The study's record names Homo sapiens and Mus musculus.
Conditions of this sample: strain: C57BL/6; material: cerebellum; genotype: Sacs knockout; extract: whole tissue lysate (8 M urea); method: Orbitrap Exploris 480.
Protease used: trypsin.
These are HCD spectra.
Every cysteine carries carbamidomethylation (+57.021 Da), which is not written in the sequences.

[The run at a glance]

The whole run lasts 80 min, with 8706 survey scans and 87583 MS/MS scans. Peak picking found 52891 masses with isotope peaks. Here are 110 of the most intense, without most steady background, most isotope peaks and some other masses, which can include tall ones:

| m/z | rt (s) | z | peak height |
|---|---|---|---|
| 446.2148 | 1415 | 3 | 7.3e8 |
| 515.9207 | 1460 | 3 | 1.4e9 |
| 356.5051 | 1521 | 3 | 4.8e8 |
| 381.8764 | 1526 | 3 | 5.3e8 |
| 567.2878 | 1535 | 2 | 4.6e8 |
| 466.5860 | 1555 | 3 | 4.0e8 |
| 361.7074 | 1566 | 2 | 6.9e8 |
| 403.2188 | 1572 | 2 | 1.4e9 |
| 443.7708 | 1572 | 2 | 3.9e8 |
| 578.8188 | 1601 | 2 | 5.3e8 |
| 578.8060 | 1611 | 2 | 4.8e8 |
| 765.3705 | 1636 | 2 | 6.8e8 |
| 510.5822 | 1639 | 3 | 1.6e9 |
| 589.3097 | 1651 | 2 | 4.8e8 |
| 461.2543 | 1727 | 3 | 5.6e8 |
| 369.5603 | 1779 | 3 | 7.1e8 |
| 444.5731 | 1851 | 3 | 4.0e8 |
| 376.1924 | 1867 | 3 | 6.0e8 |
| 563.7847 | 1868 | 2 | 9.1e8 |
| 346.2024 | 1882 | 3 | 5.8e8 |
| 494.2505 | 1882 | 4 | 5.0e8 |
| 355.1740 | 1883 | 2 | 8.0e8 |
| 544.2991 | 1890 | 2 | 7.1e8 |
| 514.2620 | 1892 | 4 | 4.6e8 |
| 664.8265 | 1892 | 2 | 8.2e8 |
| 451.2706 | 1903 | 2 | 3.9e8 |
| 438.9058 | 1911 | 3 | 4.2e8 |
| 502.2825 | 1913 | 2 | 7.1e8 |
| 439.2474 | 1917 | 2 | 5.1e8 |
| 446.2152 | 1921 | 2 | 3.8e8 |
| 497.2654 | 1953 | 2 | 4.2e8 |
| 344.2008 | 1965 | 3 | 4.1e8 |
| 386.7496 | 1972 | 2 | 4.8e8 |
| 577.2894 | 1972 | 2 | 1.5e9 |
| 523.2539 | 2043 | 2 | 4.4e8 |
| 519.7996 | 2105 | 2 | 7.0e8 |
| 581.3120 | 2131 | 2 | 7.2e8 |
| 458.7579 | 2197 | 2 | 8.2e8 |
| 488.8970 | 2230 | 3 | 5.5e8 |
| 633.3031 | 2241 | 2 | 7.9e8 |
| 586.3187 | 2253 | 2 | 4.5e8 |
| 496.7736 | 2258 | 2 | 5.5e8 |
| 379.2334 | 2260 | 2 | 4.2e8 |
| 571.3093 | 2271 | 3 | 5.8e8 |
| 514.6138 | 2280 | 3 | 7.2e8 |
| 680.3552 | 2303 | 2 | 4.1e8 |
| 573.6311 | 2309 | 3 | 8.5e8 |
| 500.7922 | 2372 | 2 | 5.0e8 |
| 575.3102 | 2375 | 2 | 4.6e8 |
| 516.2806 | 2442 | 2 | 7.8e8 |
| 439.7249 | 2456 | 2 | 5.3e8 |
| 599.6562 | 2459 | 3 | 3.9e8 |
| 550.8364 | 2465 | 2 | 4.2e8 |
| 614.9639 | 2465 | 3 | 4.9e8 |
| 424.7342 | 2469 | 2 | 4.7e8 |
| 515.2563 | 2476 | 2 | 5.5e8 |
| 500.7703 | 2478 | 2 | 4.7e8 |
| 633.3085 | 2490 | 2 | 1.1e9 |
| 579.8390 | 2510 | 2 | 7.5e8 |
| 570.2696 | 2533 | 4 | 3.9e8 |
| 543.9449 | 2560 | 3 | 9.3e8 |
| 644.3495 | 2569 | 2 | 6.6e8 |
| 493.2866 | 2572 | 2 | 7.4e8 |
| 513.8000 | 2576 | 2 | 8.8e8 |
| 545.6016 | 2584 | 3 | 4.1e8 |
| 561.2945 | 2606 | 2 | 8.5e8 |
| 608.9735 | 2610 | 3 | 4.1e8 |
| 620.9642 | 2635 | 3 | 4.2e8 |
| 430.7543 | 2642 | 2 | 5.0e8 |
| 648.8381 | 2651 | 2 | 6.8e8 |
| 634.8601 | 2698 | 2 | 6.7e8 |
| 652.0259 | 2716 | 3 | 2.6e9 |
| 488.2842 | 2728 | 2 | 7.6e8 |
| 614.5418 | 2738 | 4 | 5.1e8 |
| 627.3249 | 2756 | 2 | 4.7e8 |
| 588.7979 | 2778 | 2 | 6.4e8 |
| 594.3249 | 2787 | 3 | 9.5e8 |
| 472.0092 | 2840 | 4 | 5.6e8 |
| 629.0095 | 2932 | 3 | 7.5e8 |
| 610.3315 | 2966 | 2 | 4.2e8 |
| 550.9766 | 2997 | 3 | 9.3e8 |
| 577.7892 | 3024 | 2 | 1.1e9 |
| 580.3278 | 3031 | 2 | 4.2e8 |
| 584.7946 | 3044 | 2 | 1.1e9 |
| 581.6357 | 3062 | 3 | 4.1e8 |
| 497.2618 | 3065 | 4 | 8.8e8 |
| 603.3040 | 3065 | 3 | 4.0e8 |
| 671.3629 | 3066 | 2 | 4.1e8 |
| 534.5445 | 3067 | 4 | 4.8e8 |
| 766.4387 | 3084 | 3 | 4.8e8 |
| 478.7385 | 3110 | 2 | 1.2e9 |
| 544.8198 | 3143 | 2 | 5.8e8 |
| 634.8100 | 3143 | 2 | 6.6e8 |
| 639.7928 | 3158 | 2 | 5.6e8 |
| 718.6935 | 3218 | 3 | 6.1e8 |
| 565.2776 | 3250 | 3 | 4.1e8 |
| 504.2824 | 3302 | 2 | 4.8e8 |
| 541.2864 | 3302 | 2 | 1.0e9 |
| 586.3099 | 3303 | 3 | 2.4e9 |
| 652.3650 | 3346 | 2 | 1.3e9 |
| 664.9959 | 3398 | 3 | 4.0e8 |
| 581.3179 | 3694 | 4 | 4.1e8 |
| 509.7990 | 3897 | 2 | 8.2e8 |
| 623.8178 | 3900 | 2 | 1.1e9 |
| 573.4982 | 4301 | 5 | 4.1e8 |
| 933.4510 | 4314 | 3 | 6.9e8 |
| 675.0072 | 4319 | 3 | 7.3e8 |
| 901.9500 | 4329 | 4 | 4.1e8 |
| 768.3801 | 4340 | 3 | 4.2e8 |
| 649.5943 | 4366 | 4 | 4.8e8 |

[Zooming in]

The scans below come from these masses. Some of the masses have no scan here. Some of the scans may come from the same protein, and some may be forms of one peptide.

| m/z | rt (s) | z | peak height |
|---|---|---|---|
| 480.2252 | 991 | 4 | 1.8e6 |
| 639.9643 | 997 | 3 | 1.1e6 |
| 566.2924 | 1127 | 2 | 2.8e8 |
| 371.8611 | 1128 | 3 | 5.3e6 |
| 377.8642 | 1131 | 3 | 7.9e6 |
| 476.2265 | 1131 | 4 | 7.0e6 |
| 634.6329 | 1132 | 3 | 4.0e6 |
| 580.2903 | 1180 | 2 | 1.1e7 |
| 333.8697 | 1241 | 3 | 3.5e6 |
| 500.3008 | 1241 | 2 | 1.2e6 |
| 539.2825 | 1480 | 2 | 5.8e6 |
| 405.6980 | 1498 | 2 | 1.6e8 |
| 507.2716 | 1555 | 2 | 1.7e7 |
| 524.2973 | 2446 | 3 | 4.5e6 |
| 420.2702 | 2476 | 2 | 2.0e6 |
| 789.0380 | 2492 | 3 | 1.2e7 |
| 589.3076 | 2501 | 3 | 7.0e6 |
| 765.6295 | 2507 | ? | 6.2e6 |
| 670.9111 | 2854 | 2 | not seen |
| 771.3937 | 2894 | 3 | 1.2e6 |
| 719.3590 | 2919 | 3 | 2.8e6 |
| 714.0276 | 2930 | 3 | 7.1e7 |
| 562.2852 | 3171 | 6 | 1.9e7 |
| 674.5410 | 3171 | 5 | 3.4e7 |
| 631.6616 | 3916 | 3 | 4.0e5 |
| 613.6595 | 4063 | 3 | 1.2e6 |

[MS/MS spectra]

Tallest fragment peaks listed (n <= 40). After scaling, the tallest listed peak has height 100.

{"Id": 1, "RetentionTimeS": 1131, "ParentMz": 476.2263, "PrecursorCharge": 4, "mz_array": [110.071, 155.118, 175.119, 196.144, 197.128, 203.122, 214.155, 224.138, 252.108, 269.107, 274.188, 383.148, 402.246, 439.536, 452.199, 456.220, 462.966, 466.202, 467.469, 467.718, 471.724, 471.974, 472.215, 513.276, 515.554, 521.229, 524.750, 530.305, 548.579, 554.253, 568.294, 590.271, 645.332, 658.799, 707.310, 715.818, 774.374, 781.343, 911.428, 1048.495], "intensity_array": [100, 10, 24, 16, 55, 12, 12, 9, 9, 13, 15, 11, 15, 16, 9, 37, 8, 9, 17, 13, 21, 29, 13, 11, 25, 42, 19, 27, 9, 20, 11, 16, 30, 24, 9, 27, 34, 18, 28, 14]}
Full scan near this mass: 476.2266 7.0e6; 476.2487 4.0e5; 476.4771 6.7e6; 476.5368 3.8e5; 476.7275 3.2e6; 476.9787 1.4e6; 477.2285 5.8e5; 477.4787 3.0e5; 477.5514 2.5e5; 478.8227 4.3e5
Identified fragments: 110.071 imm H | 175.119 y1 | 214.155 a2 | 224.138 b2-H2O | 252.108 int. NH | 269.107 int. HM | 274.188 y2 | 383.148 int. MNH | 402.246 y3 | 439.536 y10^3 | 456.220 y7^2 | 471.724 precursor-H2O^4 | 471.974 precursor-NH3^4 | 513.276 y4-NH3 | 521.229 y12^3 | 524.750 y8^2 | 530.305 y4 | 554.253 y13^3 | 568.294 b5-H2O | 590.271 y9^2 | 645.332 y5 | 658.799 y10^2 | 707.310 y11-NH3^2 | 715.818 y11^2 | 774.374 y6 | 781.343 y12^2 | 911.428 y7 | 1048.495 y8
Best match: QLVMNHMHHEDQQVR (0.99)

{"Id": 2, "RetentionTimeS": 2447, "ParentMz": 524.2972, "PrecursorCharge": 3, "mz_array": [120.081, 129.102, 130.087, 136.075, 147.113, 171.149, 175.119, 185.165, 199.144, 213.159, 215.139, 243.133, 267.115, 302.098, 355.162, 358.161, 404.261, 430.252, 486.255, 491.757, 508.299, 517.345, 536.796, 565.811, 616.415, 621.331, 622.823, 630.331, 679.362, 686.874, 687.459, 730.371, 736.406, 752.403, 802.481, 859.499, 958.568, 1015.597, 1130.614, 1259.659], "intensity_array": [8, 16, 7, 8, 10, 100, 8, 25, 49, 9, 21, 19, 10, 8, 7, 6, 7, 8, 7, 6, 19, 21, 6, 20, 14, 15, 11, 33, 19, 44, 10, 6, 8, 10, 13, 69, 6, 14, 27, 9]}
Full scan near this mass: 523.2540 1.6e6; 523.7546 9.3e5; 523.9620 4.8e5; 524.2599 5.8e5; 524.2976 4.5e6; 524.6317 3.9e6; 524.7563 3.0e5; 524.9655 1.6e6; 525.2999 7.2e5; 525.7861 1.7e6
Identified fragments: 129.102 y1-H2O | 130.087 y1-NH3 | 147.113 y1 | 171.149 a2 | 185.165 int. VI-CO | 199.144 b2 | 213.159 int. VI | 215.139 int. LT | 243.133 int. IE | 302.098 int. EDG | 358.161 int. IED | 404.261 y3 | 430.252 y8^2 | 508.299 y10^2 | 517.345 y4 | 565.811 y11^2 | 616.415 y5 | 621.331 y12-H2O^2 | 630.331 y12^2 | 686.874 y13^2 | 736.406 y14^2 | 802.481 y7 | 859.499 y8 | 958.568 y9 | 1015.597 y10 | 1130.614 y11 | 1259.659 y12
Best match: VVIEDGVGDAVLTRK (0.99)

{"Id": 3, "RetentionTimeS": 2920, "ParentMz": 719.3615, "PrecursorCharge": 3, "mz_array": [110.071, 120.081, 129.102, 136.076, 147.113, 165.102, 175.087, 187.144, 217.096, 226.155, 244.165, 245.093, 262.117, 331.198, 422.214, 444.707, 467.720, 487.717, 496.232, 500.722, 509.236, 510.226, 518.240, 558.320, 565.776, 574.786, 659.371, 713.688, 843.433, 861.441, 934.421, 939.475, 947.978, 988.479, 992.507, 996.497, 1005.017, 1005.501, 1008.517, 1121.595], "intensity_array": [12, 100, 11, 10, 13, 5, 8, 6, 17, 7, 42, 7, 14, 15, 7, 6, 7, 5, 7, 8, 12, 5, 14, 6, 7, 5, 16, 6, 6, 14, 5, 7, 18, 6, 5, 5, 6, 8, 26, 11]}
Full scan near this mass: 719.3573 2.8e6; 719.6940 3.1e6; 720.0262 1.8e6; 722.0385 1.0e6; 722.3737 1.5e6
Identified fragments: 110.071 imm H | 120.081 imm F | 129.102 y1-H2O | 147.113 y1 | 226.155 y2-H2O | 244.165 y2 | 245.093 b2-NH3 | 262.117 b2 | 331.198 y3 | 422.214 y7-H2O^2 | 467.720 b9^2 | 509.236 b10-H2O^2 | 518.240 b10^2 | 558.320 y5 | 565.776 b11-H2O^2 | 574.786 b11^2 | 659.371 y6 | 713.688 precursor-NH3^3 | 843.433 y7-H2O | 861.441 y7 | 934.421 b9 | 939.475 y17-NH3^2 | 947.978 y17^2 | 996.497 b18-H2O^2 | 1005.017 y18^2 | 1005.501 b18^2 | 1008.517 y8 | 1121.595 y9
Best match: FNGGGHINHTIFW[Oxidation]TNLSPK (0.90)

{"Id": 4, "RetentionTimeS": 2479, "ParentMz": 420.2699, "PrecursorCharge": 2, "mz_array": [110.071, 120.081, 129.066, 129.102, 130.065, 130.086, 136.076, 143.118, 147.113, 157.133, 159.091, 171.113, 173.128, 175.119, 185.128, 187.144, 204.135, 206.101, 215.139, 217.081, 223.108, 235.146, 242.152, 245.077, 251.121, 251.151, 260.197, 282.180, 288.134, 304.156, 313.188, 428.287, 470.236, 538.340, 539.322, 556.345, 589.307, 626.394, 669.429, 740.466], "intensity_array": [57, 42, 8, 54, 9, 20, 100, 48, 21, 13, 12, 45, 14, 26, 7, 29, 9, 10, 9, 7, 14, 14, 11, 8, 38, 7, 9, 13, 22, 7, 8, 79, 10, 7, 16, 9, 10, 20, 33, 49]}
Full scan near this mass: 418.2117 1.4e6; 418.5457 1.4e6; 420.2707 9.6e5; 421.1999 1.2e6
Identified fragments: 129.102 y1-H2O | 130.086 y1-NH3 | 143.118 a2 | 147.113 y1 | 171.113 b2 | 260.197 y2 | 282.180 int. PAL | 313.188 int. ALQ | 428.287 y4 | 539.322 y5-NH3 | 556.345 y5 | 669.429 y6 | 740.466 y7
Best match: VALQPALK (0.99)

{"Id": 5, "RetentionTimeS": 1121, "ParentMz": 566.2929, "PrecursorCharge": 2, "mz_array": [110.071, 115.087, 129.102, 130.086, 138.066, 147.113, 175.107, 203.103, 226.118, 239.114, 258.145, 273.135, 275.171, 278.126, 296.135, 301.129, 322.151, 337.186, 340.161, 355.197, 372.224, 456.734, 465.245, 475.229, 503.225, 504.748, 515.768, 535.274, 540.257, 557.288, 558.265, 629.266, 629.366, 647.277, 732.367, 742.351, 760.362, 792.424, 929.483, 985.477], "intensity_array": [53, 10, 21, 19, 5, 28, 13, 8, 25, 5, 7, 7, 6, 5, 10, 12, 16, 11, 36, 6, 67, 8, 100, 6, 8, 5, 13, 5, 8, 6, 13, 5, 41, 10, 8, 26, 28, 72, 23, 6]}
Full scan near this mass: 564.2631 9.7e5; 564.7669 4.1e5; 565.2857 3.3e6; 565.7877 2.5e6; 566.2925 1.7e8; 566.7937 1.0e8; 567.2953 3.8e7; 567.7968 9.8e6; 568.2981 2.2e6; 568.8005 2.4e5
Identified fragments: 110.071 imm H | 129.102 y1-H2O | 130.086 y1-NH3 | 147.113 y1 | 175.107 a2 | 203.103 b2 | 226.118 int. PQ | 239.114 int. TH | 258.145 y2-NH3 | 273.135 int. HY-CO | 275.171 y2 | 301.129 int. HY | 322.151 b3-H2O | 340.161 b3 | 355.197 y3-NH3 | 372.224 y3 | 456.734 y8-NH3^2 | 465.245 y8^2 | 475.229 a4 | 503.225 b4 | 515.768 y9^2 | 557.288 precursor-H2O^2 | 629.266 b6-H2O | 629.366 y6 | 647.277 b6 | 732.367 a7 | 742.351 b7-H2O | 760.362 b7 | 792.424 y7 | 929.483 y8 | 985.477 b9
Best match: TTHYGSLPQK (0.99)

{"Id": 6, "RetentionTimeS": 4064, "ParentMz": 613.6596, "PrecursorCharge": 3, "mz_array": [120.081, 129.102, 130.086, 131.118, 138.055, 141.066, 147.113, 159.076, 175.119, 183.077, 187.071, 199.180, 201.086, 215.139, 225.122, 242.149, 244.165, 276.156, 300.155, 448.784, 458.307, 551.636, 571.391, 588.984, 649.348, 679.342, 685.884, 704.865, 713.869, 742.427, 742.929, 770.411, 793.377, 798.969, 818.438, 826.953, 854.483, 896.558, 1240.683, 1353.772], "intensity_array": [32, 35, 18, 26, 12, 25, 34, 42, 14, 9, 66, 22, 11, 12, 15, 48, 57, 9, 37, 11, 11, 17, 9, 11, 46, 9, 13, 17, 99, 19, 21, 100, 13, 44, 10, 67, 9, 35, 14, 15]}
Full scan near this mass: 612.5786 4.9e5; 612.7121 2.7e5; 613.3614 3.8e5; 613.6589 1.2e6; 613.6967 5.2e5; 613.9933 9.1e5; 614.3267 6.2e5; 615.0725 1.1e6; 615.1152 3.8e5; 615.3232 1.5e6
Identified fragments: 120.081 imm F | 129.102 y1-H2O | 130.086 y1-NH3 | 147.113 y1 | 159.076 a2 | 183.077 int. EA-H2O | 187.071 b2 | 201.086 int. EA | 276.156 y2 | 300.155 b3 | 551.636 y14^3 | 649.348 y11^2 | 704.865 y12-H2O^2 | 713.869 y12^2 | 770.411 y13^2 | 818.438 y14-NH3^2 | 826.953 y14^2
Best match: GELLEAIKRDFGSFEK (0.90)

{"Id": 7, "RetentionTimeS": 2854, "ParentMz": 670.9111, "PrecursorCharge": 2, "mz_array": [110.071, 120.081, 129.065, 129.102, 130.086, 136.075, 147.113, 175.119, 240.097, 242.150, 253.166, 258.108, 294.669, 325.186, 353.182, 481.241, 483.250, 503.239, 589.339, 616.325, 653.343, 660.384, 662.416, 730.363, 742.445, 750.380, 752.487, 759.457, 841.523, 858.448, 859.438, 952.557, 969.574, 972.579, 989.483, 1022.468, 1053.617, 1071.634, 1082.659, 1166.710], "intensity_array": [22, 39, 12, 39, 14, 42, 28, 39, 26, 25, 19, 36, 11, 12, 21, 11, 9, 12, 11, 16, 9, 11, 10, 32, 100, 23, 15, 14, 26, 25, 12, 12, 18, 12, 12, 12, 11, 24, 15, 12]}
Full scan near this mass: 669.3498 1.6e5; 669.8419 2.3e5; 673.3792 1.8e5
Identified fragments: 120.081 imm F | 175.119 y1 | 253.166 b2-NH3 | 325.186 int. VAPG | 589.339 y5 | 660.384 y6 | 752.487 b7 | 759.457 y7 | 972.579 y9 | 1053.617 b10 | 1071.634 y10 | 1166.710 b11
Best match: IRVNVVAPGFIR (0.99)
Looks chimeric with: RAM[Oxidation]QIIEMYEPDEELK/3 at m/z 670.99, with 147.113 y1 | 503.239 b4 | 616.325 b5 | 730.363 y6 | 858.448 b7 | 1022.468 y8

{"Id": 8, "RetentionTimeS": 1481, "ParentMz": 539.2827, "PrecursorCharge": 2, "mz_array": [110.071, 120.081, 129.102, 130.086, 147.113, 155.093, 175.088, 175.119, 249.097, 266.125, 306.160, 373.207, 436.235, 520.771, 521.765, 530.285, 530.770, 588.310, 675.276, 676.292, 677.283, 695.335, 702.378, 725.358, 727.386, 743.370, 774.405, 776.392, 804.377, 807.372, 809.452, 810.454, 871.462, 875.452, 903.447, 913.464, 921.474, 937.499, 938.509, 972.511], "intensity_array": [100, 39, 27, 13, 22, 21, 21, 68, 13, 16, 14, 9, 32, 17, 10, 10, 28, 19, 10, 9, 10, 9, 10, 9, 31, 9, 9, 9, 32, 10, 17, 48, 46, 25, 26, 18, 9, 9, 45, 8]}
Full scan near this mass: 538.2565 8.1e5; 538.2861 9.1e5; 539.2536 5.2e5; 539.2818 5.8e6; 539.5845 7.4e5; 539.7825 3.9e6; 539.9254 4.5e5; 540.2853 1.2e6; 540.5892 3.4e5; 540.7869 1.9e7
Identified fragments: 120.081 imm F | 175.119 y1 | 306.160 a2 | 530.285 precursor-H2O^2 | 530.770 precursor-NH3^2 | 588.310 y5 | 727.386 y6-NH3 | 804.377 b6 | 875.452 a7 | 903.447 b7 | 913.464 y7-NH3
Best match: FWRENAVR (0.90)

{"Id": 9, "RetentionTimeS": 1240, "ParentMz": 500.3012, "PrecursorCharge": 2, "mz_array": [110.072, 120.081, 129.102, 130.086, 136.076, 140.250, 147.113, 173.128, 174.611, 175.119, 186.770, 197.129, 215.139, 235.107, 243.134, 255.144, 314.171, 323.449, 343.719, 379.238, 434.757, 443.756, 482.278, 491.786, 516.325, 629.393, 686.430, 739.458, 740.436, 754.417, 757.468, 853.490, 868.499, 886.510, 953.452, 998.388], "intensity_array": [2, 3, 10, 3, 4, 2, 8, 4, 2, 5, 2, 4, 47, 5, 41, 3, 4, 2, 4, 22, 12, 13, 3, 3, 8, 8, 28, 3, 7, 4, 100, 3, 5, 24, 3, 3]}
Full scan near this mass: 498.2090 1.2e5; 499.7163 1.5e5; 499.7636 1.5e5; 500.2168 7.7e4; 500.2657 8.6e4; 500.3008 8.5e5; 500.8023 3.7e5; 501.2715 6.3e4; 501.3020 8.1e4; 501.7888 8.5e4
Identified fragments: 129.102 y1-H2O | 130.086 y1-NH3 | 147.113 y1 | 215.139 a2 | 243.134 b2 | 314.171 b3 | 343.719 y6^2 | 379.238 y7^2 | 434.757 y8-H2O^2 | 443.756 y8^2 | 491.786 precursor-NH3^2 | 516.325 y4 | 686.430 y6 | 740.436 y7-NH3 | 754.417 b7 | 757.468 y7 | 853.490 b8 | 868.499 y8-H2O | 886.510 y8
Best match: LEAGLNRVK (0.99)

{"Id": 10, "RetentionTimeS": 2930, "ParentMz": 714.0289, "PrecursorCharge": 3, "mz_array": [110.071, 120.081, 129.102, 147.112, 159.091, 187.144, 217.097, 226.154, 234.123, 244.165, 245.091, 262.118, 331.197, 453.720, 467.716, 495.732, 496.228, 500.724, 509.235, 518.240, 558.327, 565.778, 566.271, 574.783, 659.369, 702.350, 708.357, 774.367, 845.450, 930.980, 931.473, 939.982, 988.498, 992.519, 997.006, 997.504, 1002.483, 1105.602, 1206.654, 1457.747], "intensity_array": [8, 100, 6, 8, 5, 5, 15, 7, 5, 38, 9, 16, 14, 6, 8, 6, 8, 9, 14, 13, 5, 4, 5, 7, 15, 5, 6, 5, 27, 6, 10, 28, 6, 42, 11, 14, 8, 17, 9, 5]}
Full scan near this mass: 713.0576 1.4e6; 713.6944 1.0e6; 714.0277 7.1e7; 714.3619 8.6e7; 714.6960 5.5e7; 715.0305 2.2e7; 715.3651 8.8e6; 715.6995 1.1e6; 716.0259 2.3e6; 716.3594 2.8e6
Compared with scan 3, this peptide measures about 16.00 Da lighter. The peaks in common include scan 3's b9^2, b10^2, b11^2, y1, y2, y3, y5 and y6. Shifted by that mass, divided by the ion's charge: that scan's y7 to 845.450, y8 to 992.519, y9 to 1105.602, y17^2 to 939.982, y18^2 to 997.006.
Identified fragments: 110.071 imm H | 120.081 imm F | 129.102 y1-H2O | 147.112 y1 | 159.091 imm W | 226.154 y2-H2O | 234.123 a2 | 244.165 y2 | 245.091 b2-NH3 | 262.118 b2 | 331.197 y3 | 467.716 b9^2 | 509.235 b10-H2O^2 | 518.240 b10^2 | 558.327 y5 | 565.778 b11-H2O^2 | 566.271 b11-NH3^2 | 574.783 b11^2 | 659.369 y6 | 708.357 precursor-NH3^3 | 845.450 y7 | 930.980 y17-H2O^2 | 931.473 y17-NH3^2 | 939.982 y17^2 | 992.519 y8 | 997.006 y18^2 | 997.504 y18^2 13C | 1105.602 y9 | 1206.654 y10 | 1457.747 y12
Best match: FNGGGHINHTIFWTNLSPK (0.99)

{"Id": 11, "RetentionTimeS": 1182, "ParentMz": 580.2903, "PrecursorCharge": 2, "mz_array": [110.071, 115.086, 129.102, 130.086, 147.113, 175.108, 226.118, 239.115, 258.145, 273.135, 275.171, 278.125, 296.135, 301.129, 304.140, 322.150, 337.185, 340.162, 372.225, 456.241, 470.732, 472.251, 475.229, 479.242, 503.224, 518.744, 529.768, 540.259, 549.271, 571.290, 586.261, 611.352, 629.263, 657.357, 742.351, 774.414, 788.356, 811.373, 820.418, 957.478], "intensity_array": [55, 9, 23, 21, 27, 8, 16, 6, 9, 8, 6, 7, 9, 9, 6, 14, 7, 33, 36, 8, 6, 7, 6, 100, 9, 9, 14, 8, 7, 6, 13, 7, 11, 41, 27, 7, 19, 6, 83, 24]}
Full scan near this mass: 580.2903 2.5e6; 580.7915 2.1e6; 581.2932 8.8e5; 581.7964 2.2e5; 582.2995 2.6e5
Compared with scan 5, the neutral mass is about 27.99 Da heavier. The peaks in common include that scan's b3, b4, y1, y2 and y3. Shifted by that mass, divided by the ion's charge: scan 5's b7 to 788.356, y6 to 657.357, y7 to 820.418, y8 to 957.478, y8^2 to 479.242.
Identified fragments: 110.071 imm H | 129.102 y1-H2O | 130.086 y1-NH3 | 147.113 y1 | 175.108 a2 | 226.118 int. PQ | 239.115 int. TH | 258.145 y2-NH3 | 273.135 int. HY-CO | 275.171 y2 | 301.129 int. HY | 322.150 b3-H2O | 340.162 b3 | 372.225 y3 | 470.732 y8-NH3^2 | 475.229 a4 | 479.242 y8^2 | 503.224 b4 | 529.768 y9^2 | 571.290 precursor-H2O^2 | 657.357 y6 | 788.356 b7 | 820.418 y7 | 957.478 y8
Best match: TTHYGS[Formyl]LPQK (0.80)

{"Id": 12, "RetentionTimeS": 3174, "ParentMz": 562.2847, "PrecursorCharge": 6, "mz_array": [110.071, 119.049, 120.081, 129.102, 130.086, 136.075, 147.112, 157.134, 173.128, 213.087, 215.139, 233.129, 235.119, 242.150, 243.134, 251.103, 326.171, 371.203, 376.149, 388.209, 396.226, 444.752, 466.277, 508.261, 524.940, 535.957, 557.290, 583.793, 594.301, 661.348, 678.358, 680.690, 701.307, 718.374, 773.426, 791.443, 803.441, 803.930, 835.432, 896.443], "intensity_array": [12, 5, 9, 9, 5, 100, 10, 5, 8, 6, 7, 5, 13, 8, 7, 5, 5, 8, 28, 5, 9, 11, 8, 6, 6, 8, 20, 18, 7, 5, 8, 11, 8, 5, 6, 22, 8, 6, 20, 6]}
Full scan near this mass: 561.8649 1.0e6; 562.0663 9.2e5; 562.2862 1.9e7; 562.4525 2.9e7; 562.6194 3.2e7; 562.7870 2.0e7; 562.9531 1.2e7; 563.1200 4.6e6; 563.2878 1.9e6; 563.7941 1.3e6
Identified fragments: 110.071 imm H | 129.102 y1-H2O | 130.086 y1-NH3 | 136.075 imm Y | 147.112 y1 | 213.087 int. PD | 215.139 int. LE-CO | 235.119 int. PH | 242.150 int. QI | 243.134 int. LE | 326.171 int. LPD | 371.203 y3 | 376.149 int. PYD | 388.209 int. LHH | 396.226 b7^2 | 444.752 b8^2 | 466.277 b4 | 508.261 y4 | 524.940 y13^3 | 557.290 y14^3 | 583.793 b10^2 | 678.358 b6 | 680.690 y18^3 | 718.374 y12^2 | 773.426 b7-H2O | 791.443 b7 | 835.432 y14^2 | 896.443 y7
Best match: KHSLPDLPYDYGALEPHINAQIM[Oxidation]QLHHSK (0.85)

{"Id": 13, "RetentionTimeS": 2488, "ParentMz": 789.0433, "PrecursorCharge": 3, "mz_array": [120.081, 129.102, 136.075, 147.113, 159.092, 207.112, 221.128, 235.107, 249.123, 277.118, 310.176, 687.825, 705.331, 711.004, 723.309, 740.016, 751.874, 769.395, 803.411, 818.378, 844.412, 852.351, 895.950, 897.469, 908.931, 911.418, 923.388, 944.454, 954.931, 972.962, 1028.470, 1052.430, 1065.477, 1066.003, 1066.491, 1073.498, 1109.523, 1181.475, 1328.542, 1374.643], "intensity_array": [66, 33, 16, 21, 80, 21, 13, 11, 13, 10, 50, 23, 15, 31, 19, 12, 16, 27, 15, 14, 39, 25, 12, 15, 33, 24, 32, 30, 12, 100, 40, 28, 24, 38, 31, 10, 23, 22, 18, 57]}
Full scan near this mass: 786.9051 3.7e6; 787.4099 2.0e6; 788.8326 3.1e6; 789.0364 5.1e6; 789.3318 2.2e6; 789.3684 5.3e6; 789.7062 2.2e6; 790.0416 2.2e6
Identified fragments: 120.081 imm F | 129.102 y1-H2O | 136.075 imm Y | 147.113 y1 | 159.092 imm W | 207.112 a2 | 235.107 b2 | 310.176 y2 | 687.825 y13^2 | 711.004 y20^3 | 740.016 y21^3 | 751.874 y14^2 | 844.412 y16^2 | 908.931 y17^2 | 944.454 y18^2 | 972.962 y19^2 | 1028.470 b20^2 | 1066.003 y20^2 | 1073.498 y10 | 1109.523 y21^2 | 1374.643 y13
Best match: FSWGAEGQKPGFGYGGRASDYK (0.90)

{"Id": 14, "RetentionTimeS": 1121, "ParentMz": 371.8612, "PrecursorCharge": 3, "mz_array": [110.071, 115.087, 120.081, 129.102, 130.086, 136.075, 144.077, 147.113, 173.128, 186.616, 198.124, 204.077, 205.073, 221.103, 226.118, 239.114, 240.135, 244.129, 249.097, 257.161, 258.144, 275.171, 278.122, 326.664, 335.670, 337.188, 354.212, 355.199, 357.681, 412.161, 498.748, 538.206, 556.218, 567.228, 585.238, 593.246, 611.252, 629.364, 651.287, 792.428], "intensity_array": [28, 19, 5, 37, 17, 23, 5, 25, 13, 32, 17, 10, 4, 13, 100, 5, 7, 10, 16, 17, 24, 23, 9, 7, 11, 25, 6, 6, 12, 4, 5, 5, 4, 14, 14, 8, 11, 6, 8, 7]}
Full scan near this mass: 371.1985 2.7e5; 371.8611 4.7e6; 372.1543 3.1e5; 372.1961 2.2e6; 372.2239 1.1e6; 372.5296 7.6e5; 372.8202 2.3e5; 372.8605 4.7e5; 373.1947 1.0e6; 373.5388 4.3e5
Identified fragments: 110.071 imm H | 129.102 y1-H2O | 130.086 y1-NH3 | 136.075 imm Y | 147.113 y1 | 186.616 y3^2 | 257.161 y2-H2O | 258.144 y2-NH3 | 275.171 y2 | 354.212 y3-H2O | 355.199 y3-NH3 | 611.252 b6-H2O | 629.364 y6 | 792.428 y7
Best match: TT[Dehydrated]HYGSLPQK (0.45); else T[Dehydrated]THYGSLPQK (0.45)

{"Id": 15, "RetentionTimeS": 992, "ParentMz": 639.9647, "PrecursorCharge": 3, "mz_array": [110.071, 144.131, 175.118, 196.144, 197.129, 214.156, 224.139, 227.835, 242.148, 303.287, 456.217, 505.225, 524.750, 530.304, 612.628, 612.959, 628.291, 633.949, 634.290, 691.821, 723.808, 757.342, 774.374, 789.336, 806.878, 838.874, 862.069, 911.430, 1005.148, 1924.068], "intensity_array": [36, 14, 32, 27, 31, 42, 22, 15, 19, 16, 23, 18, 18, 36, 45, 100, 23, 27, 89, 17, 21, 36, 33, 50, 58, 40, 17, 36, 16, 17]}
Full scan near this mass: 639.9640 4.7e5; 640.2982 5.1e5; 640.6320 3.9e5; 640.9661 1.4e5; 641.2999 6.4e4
Compared with scan 1, this peptide measures about 16.00 Da heavier. Recurring here: scan 1's y1, y4, y6, y7, y7^2 and y8^2. Shifted by that mass, divided by the ion's charge: scan 1's y11^2 to 723.808, y12^2 to 789.336.
Identified fragments: 110.071 imm H | 175.118 y1 | 214.156 a2 | 224.139 b2-H2O | 242.148 b2 | 456.217 y7^2 | 524.750 y8^2 | 530.304 y4 | 634.290 precursor-NH3^3 | 691.821 y11-CH4SO^2 | 723.808 y11^2 | 757.342 y6-NH3 | 774.374 y6 | 789.336 y12^2 | 838.874 y13^2 | 911.430 y7
Best match: QLVMNHM[Oxidation]HHEDQQVR (0.90); else QLVM[Oxidation]NHMHHEDQQVR (0.10)

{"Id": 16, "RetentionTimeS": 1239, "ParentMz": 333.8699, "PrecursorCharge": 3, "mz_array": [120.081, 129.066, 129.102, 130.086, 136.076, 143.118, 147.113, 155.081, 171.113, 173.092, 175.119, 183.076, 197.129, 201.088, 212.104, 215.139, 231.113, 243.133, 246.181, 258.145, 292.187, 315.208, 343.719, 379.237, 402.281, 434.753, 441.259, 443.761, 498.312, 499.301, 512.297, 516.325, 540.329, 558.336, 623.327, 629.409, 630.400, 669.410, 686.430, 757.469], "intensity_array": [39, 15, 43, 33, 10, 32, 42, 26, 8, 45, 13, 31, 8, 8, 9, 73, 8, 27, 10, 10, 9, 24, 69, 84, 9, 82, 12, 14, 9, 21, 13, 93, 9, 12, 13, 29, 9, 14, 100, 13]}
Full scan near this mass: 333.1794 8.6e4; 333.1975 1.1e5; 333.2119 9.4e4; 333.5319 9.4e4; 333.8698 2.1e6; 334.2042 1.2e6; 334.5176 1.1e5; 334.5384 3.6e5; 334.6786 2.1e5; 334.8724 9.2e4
Same neutral mass as scan 9, in a different charge state and at about the same time. Shared peaks include scan 9's b2, y1, y4, y6, y6^2, y7, y7^2 and y8^2.
Identified fragments: 129.066 int. AG | 129.102 y1-H2O | 130.086 y1-NH3 | 143.118 int. GL-CO | 147.113 y1 | 171.113 int. GL | 173.092 int. EA-CO | 183.076 int. EA-H2O | 201.088 int. EA | 215.139 a2 | 243.133 b2 | 246.181 y2 | 315.208 y5^2 | 343.719 y6^2 | 379.237 y7^2 | 402.281 y3 | 434.753 y8-H2O^2 | 441.259 int. GLNR | 443.761 y8^2 | 498.312 y4-H2O | 499.301 y4-NH3 | 516.325 y4 | 629.409 y5 | 669.410 y6-NH3 | 686.430 y6 | 757.469 y7
Best match: LEAGLNRVK (0.99)

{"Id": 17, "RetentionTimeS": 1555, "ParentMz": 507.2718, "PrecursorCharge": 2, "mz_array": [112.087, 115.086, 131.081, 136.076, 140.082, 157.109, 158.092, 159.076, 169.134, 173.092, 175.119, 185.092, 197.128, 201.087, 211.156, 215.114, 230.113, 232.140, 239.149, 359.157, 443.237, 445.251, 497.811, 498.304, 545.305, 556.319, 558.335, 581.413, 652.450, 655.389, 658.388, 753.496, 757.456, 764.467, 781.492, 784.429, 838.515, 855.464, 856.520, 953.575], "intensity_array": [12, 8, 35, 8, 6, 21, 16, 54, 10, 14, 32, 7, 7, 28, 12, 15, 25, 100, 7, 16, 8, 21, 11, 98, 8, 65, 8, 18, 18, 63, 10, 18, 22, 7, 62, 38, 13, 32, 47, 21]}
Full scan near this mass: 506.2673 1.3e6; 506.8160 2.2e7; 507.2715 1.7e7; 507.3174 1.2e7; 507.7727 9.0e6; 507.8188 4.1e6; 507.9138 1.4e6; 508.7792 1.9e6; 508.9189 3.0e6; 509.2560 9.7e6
Identified fragments: 112.087 imm R-NH3 | 131.081 a2 | 157.109 y1-H2O | 158.092 y1-NH3 | 159.076 b2 | 175.119 y1 | 230.113 b3 | 443.237 y4 | 556.319 y5 | 784.429 y7 | 855.464 y8
Best match: SAADLIS[Dehydrated]QAR (0.85)

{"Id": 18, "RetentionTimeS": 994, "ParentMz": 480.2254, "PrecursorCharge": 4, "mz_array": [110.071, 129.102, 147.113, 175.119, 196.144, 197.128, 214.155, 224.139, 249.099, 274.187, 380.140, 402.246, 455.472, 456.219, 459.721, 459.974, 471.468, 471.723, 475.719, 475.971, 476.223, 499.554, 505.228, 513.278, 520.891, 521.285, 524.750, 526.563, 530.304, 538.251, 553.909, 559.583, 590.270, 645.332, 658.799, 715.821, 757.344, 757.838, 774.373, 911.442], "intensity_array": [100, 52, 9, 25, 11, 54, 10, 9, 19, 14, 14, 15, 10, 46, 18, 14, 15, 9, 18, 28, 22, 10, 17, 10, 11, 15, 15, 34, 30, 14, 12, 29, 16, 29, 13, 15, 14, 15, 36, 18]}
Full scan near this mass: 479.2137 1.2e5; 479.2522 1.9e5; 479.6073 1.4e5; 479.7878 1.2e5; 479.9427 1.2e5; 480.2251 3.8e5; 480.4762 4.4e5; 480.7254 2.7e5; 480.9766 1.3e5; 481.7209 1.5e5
The same neutral mass as scan 15, in a different charge state and at about the same time. A modification may sit on another residue here, which would move the fragments between the two sites. Shared peaks include scan 15's y1, y4, y6, y7^2 and y8^2.
Identified fragments: 110.071 imm H | 175.119 y1 | 214.155 a2 | 224.139 b2-H2O | 274.187 y2 | 402.246 y3 | 456.219 y7^2 | 475.719 precursor-H2O^4 | 475.971 precursor-NH3^4 | 476.223 precursor-NH3^4 13C | 513.278 y4-NH3 | 524.750 y8^2 | 526.563 y12^3 | 530.304 y4 | 559.583 y13^3 | 590.270 y9^2 | 645.332 y5 | 658.799 y10^2 | 715.821 y11^2 | 757.344 y6-NH3 | 774.373 y6
Best match: QLVM[Oxidation]NHMHHEDQQVR (0.99)

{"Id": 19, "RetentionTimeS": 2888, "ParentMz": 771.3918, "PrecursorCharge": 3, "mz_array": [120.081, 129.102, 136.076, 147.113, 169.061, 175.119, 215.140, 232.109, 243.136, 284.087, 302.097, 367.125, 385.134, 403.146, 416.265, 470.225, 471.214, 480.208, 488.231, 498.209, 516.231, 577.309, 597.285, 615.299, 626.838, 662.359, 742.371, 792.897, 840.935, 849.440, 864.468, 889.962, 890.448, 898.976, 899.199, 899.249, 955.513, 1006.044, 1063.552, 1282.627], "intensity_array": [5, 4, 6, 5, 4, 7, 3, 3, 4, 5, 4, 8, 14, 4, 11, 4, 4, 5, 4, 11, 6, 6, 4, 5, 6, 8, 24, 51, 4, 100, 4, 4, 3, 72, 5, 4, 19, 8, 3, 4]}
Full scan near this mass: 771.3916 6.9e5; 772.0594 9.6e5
Identified fragments: no assignments
Best match: no reliable match

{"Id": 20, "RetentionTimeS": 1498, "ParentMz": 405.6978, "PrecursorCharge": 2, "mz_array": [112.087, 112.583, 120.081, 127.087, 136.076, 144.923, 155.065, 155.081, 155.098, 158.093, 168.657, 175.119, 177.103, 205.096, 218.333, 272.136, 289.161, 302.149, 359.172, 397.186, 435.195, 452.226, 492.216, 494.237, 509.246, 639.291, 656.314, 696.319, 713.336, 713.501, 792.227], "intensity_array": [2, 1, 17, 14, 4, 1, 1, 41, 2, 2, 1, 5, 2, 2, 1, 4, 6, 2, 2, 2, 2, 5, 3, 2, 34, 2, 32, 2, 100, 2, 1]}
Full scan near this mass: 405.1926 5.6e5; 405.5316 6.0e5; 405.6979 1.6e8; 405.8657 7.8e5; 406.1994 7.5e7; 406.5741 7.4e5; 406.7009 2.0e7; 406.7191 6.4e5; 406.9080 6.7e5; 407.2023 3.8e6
Identified fragments: 112.087 imm R-NH3 | 120.081 imm F | 127.087 a2 | 136.076 imm Y | 155.081 b2 | 158.093 y1-NH3 | 175.119 y1 | 177.103 int. GF-CO | 205.096 int. GF | 272.136 y3-NH3 | 289.161 y3 | 302.149 b3 | 359.172 b4 | 397.186 precursor-NH3^2 | 435.195 y4-NH3 | 452.226 y4 | 492.216 y5-NH3 | 509.246 y5 | 639.291 y6-NH3 | 656.314 y6 | 713.336 y7
Best match: PGFGYGGR (0.99)

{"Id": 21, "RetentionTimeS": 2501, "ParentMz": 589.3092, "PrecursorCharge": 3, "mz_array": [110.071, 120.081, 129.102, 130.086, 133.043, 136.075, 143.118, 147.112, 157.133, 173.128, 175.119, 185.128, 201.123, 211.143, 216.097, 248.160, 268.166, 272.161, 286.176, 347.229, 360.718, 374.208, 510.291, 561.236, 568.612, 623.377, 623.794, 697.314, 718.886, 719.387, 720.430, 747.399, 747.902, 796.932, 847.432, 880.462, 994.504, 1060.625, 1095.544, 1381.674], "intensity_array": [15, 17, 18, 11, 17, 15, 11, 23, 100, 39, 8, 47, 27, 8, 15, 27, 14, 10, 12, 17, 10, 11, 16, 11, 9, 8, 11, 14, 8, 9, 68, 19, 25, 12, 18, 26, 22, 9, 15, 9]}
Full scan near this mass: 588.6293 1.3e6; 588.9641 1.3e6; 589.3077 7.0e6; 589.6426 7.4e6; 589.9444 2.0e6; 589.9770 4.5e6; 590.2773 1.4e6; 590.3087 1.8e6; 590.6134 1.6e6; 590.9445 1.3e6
Identified fragments: 129.102 y1-H2O | 130.086 y1-NH3 | 133.043 imm C(cam) | 136.075 imm Y | 147.112 y1 | 157.133 a2 | 173.128 int. TV-CO | 185.128 b2 | 201.123 int. TV | 211.143 int. PL | 216.097 int. SQ | 248.160 y2 | 268.166 b3-H2O | 272.161 int. TVA | 286.176 b3 | 347.229 y3 | 360.718 y6^2 | 374.208 int. PLY | 510.291 y4 | 623.377 y5 | 720.430 y6 | 880.462 y7 | 994.504 y8 | 1095.544 y9 | 1381.674 y12
Best match: AITVASQTNCPLYVTK (0.99)

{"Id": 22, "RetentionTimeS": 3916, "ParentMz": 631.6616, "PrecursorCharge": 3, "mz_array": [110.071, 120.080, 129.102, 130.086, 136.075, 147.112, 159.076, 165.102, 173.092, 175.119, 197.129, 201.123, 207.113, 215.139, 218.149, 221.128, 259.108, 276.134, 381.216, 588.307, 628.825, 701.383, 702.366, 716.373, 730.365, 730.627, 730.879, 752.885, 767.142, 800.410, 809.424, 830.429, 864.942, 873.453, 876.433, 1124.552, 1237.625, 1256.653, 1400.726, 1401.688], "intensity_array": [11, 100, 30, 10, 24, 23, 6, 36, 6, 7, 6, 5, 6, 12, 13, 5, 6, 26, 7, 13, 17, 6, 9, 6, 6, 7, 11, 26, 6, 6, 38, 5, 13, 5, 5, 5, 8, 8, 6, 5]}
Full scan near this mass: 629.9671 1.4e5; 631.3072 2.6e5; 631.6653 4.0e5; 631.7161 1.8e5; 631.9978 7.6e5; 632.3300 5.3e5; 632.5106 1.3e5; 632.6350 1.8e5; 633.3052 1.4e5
Identified fragments: 120.080 imm F | 129.102 y1-H2O | 130.086 y1-NH3 | 136.075 imm Y | 147.112 y1 | 197.129 int. LT-H2O | 201.123 y2-NH3 | 215.139 int. LT | 218.149 y2 | 259.108 b2-NH3 | 276.134 b2 | 381.216 y3 | 628.825 y10^2 | 702.366 y11^2 | 716.373 b6-H2O | 752.885 y12^2 | 800.410 y13-H2O^2 | 809.424 y13^2 | 830.429 b7-NH3 | 864.942 b14-H2O^2 | 873.453 y14^2 | 1256.653 y10
Best match: FQLTFPLRTNYMYAK (0.99)

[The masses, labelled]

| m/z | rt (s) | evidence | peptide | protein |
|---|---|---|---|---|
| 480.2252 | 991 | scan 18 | QLVM[Oxidation]NHMHHEDQQVR | Atp6v1h |
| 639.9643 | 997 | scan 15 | QLVMNHM[Oxidation]HHEDQQVR (site uncertain) | Atp6v1h |
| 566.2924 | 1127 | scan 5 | TTHYGSLPQK | Mbp (or a close relative) |
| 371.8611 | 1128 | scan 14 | TT[Dehydrated]HYGSLPQK (site uncertain) | Mbp (or a close relative) |
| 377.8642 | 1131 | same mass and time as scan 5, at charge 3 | TTHYGSLPQK | Mbp (or a close relative) |
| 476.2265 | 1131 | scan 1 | QLVMNHMHHEDQQVR | Atp6v1h |
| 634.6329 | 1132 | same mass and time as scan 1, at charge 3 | QLVMNHMHHEDQQVR | Atp6v1h |
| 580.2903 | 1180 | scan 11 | TTHYGS[Formyl]LPQK (uncertain) | Mbp (or a close relative), if the peptide is right |
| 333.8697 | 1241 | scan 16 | LEAGLNRVK | Gng5 |
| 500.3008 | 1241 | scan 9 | LEAGLNRVK | Gng5 |
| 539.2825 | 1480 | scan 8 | FWRENAVR | Atp6v1h |
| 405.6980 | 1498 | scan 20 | PGFGYGGR | Mbp (or a close relative) |
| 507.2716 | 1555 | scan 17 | SAADLIS[Dehydrated]QAR | Dpysl3 |
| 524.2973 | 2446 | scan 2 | VVIEDGVGDAVLTRK | C3 |
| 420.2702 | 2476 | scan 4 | VALQPALK | Sod2 |
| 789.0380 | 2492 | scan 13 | FSWGAEGQKPGFGYGGRASDYK | Mbp (or a close relative) |
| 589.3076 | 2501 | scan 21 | AITVASQTNCPLYVTK | Dpysl3 |
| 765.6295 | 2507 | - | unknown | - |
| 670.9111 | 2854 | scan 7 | IRVNVVAPGFIR | Cbr4 |
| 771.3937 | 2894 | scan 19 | unknown | - |
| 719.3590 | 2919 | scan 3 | FNGGGHINHTIFW[Oxidation]TNLSPK | Sod2 |
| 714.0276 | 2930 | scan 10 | FNGGGHINHTIFWTNLSPK | Sod2 |
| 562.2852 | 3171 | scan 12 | KHSLPDLPYDYGALEPHINAQIM[Oxidation]QLHHSK | Sod2 |
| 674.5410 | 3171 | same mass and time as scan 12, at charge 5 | KHSLPDLPYDYGALEPHINAQIM[Oxidation]QLHHSK | Sod2 |
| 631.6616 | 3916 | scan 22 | FQLTFPLRTNYMYAK | Nptx1 |
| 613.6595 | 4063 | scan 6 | GELLEAIKRDFGSFEK | Sod2 |

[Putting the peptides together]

- Scans 1, 8, 15 and 18: 2 peptides of V-type proton ATPase subunit H (Atp6v1h, Q8BVE3). These scans cover residues 375-382 and 435-449 of its 483 residues.
- Scans 3, 4, 6, 10 and 12: 4 peptides of Superoxide dismutase [Mn], mitochondrial (Sod2, P09671). These scans cover residues 25-53, 82-108 and 115-130 of its 222 residues.
- Scans 5, 13, 14 and 20: 3 peptides of Isoform 4 of Myelin basic protein (Mbp, P04370-4). These scans cover residues 89-98 and 138-159 of its 195 residues. Each could also come from a close relative. Scan 11 may belong here too.
- Scans 17 and 21: 2 peptides of Dihydropyrimidinase-related protein 3 (Dpysl3, Q62188). These scans cover residues 239-254 and 259-268 of its 570 residues.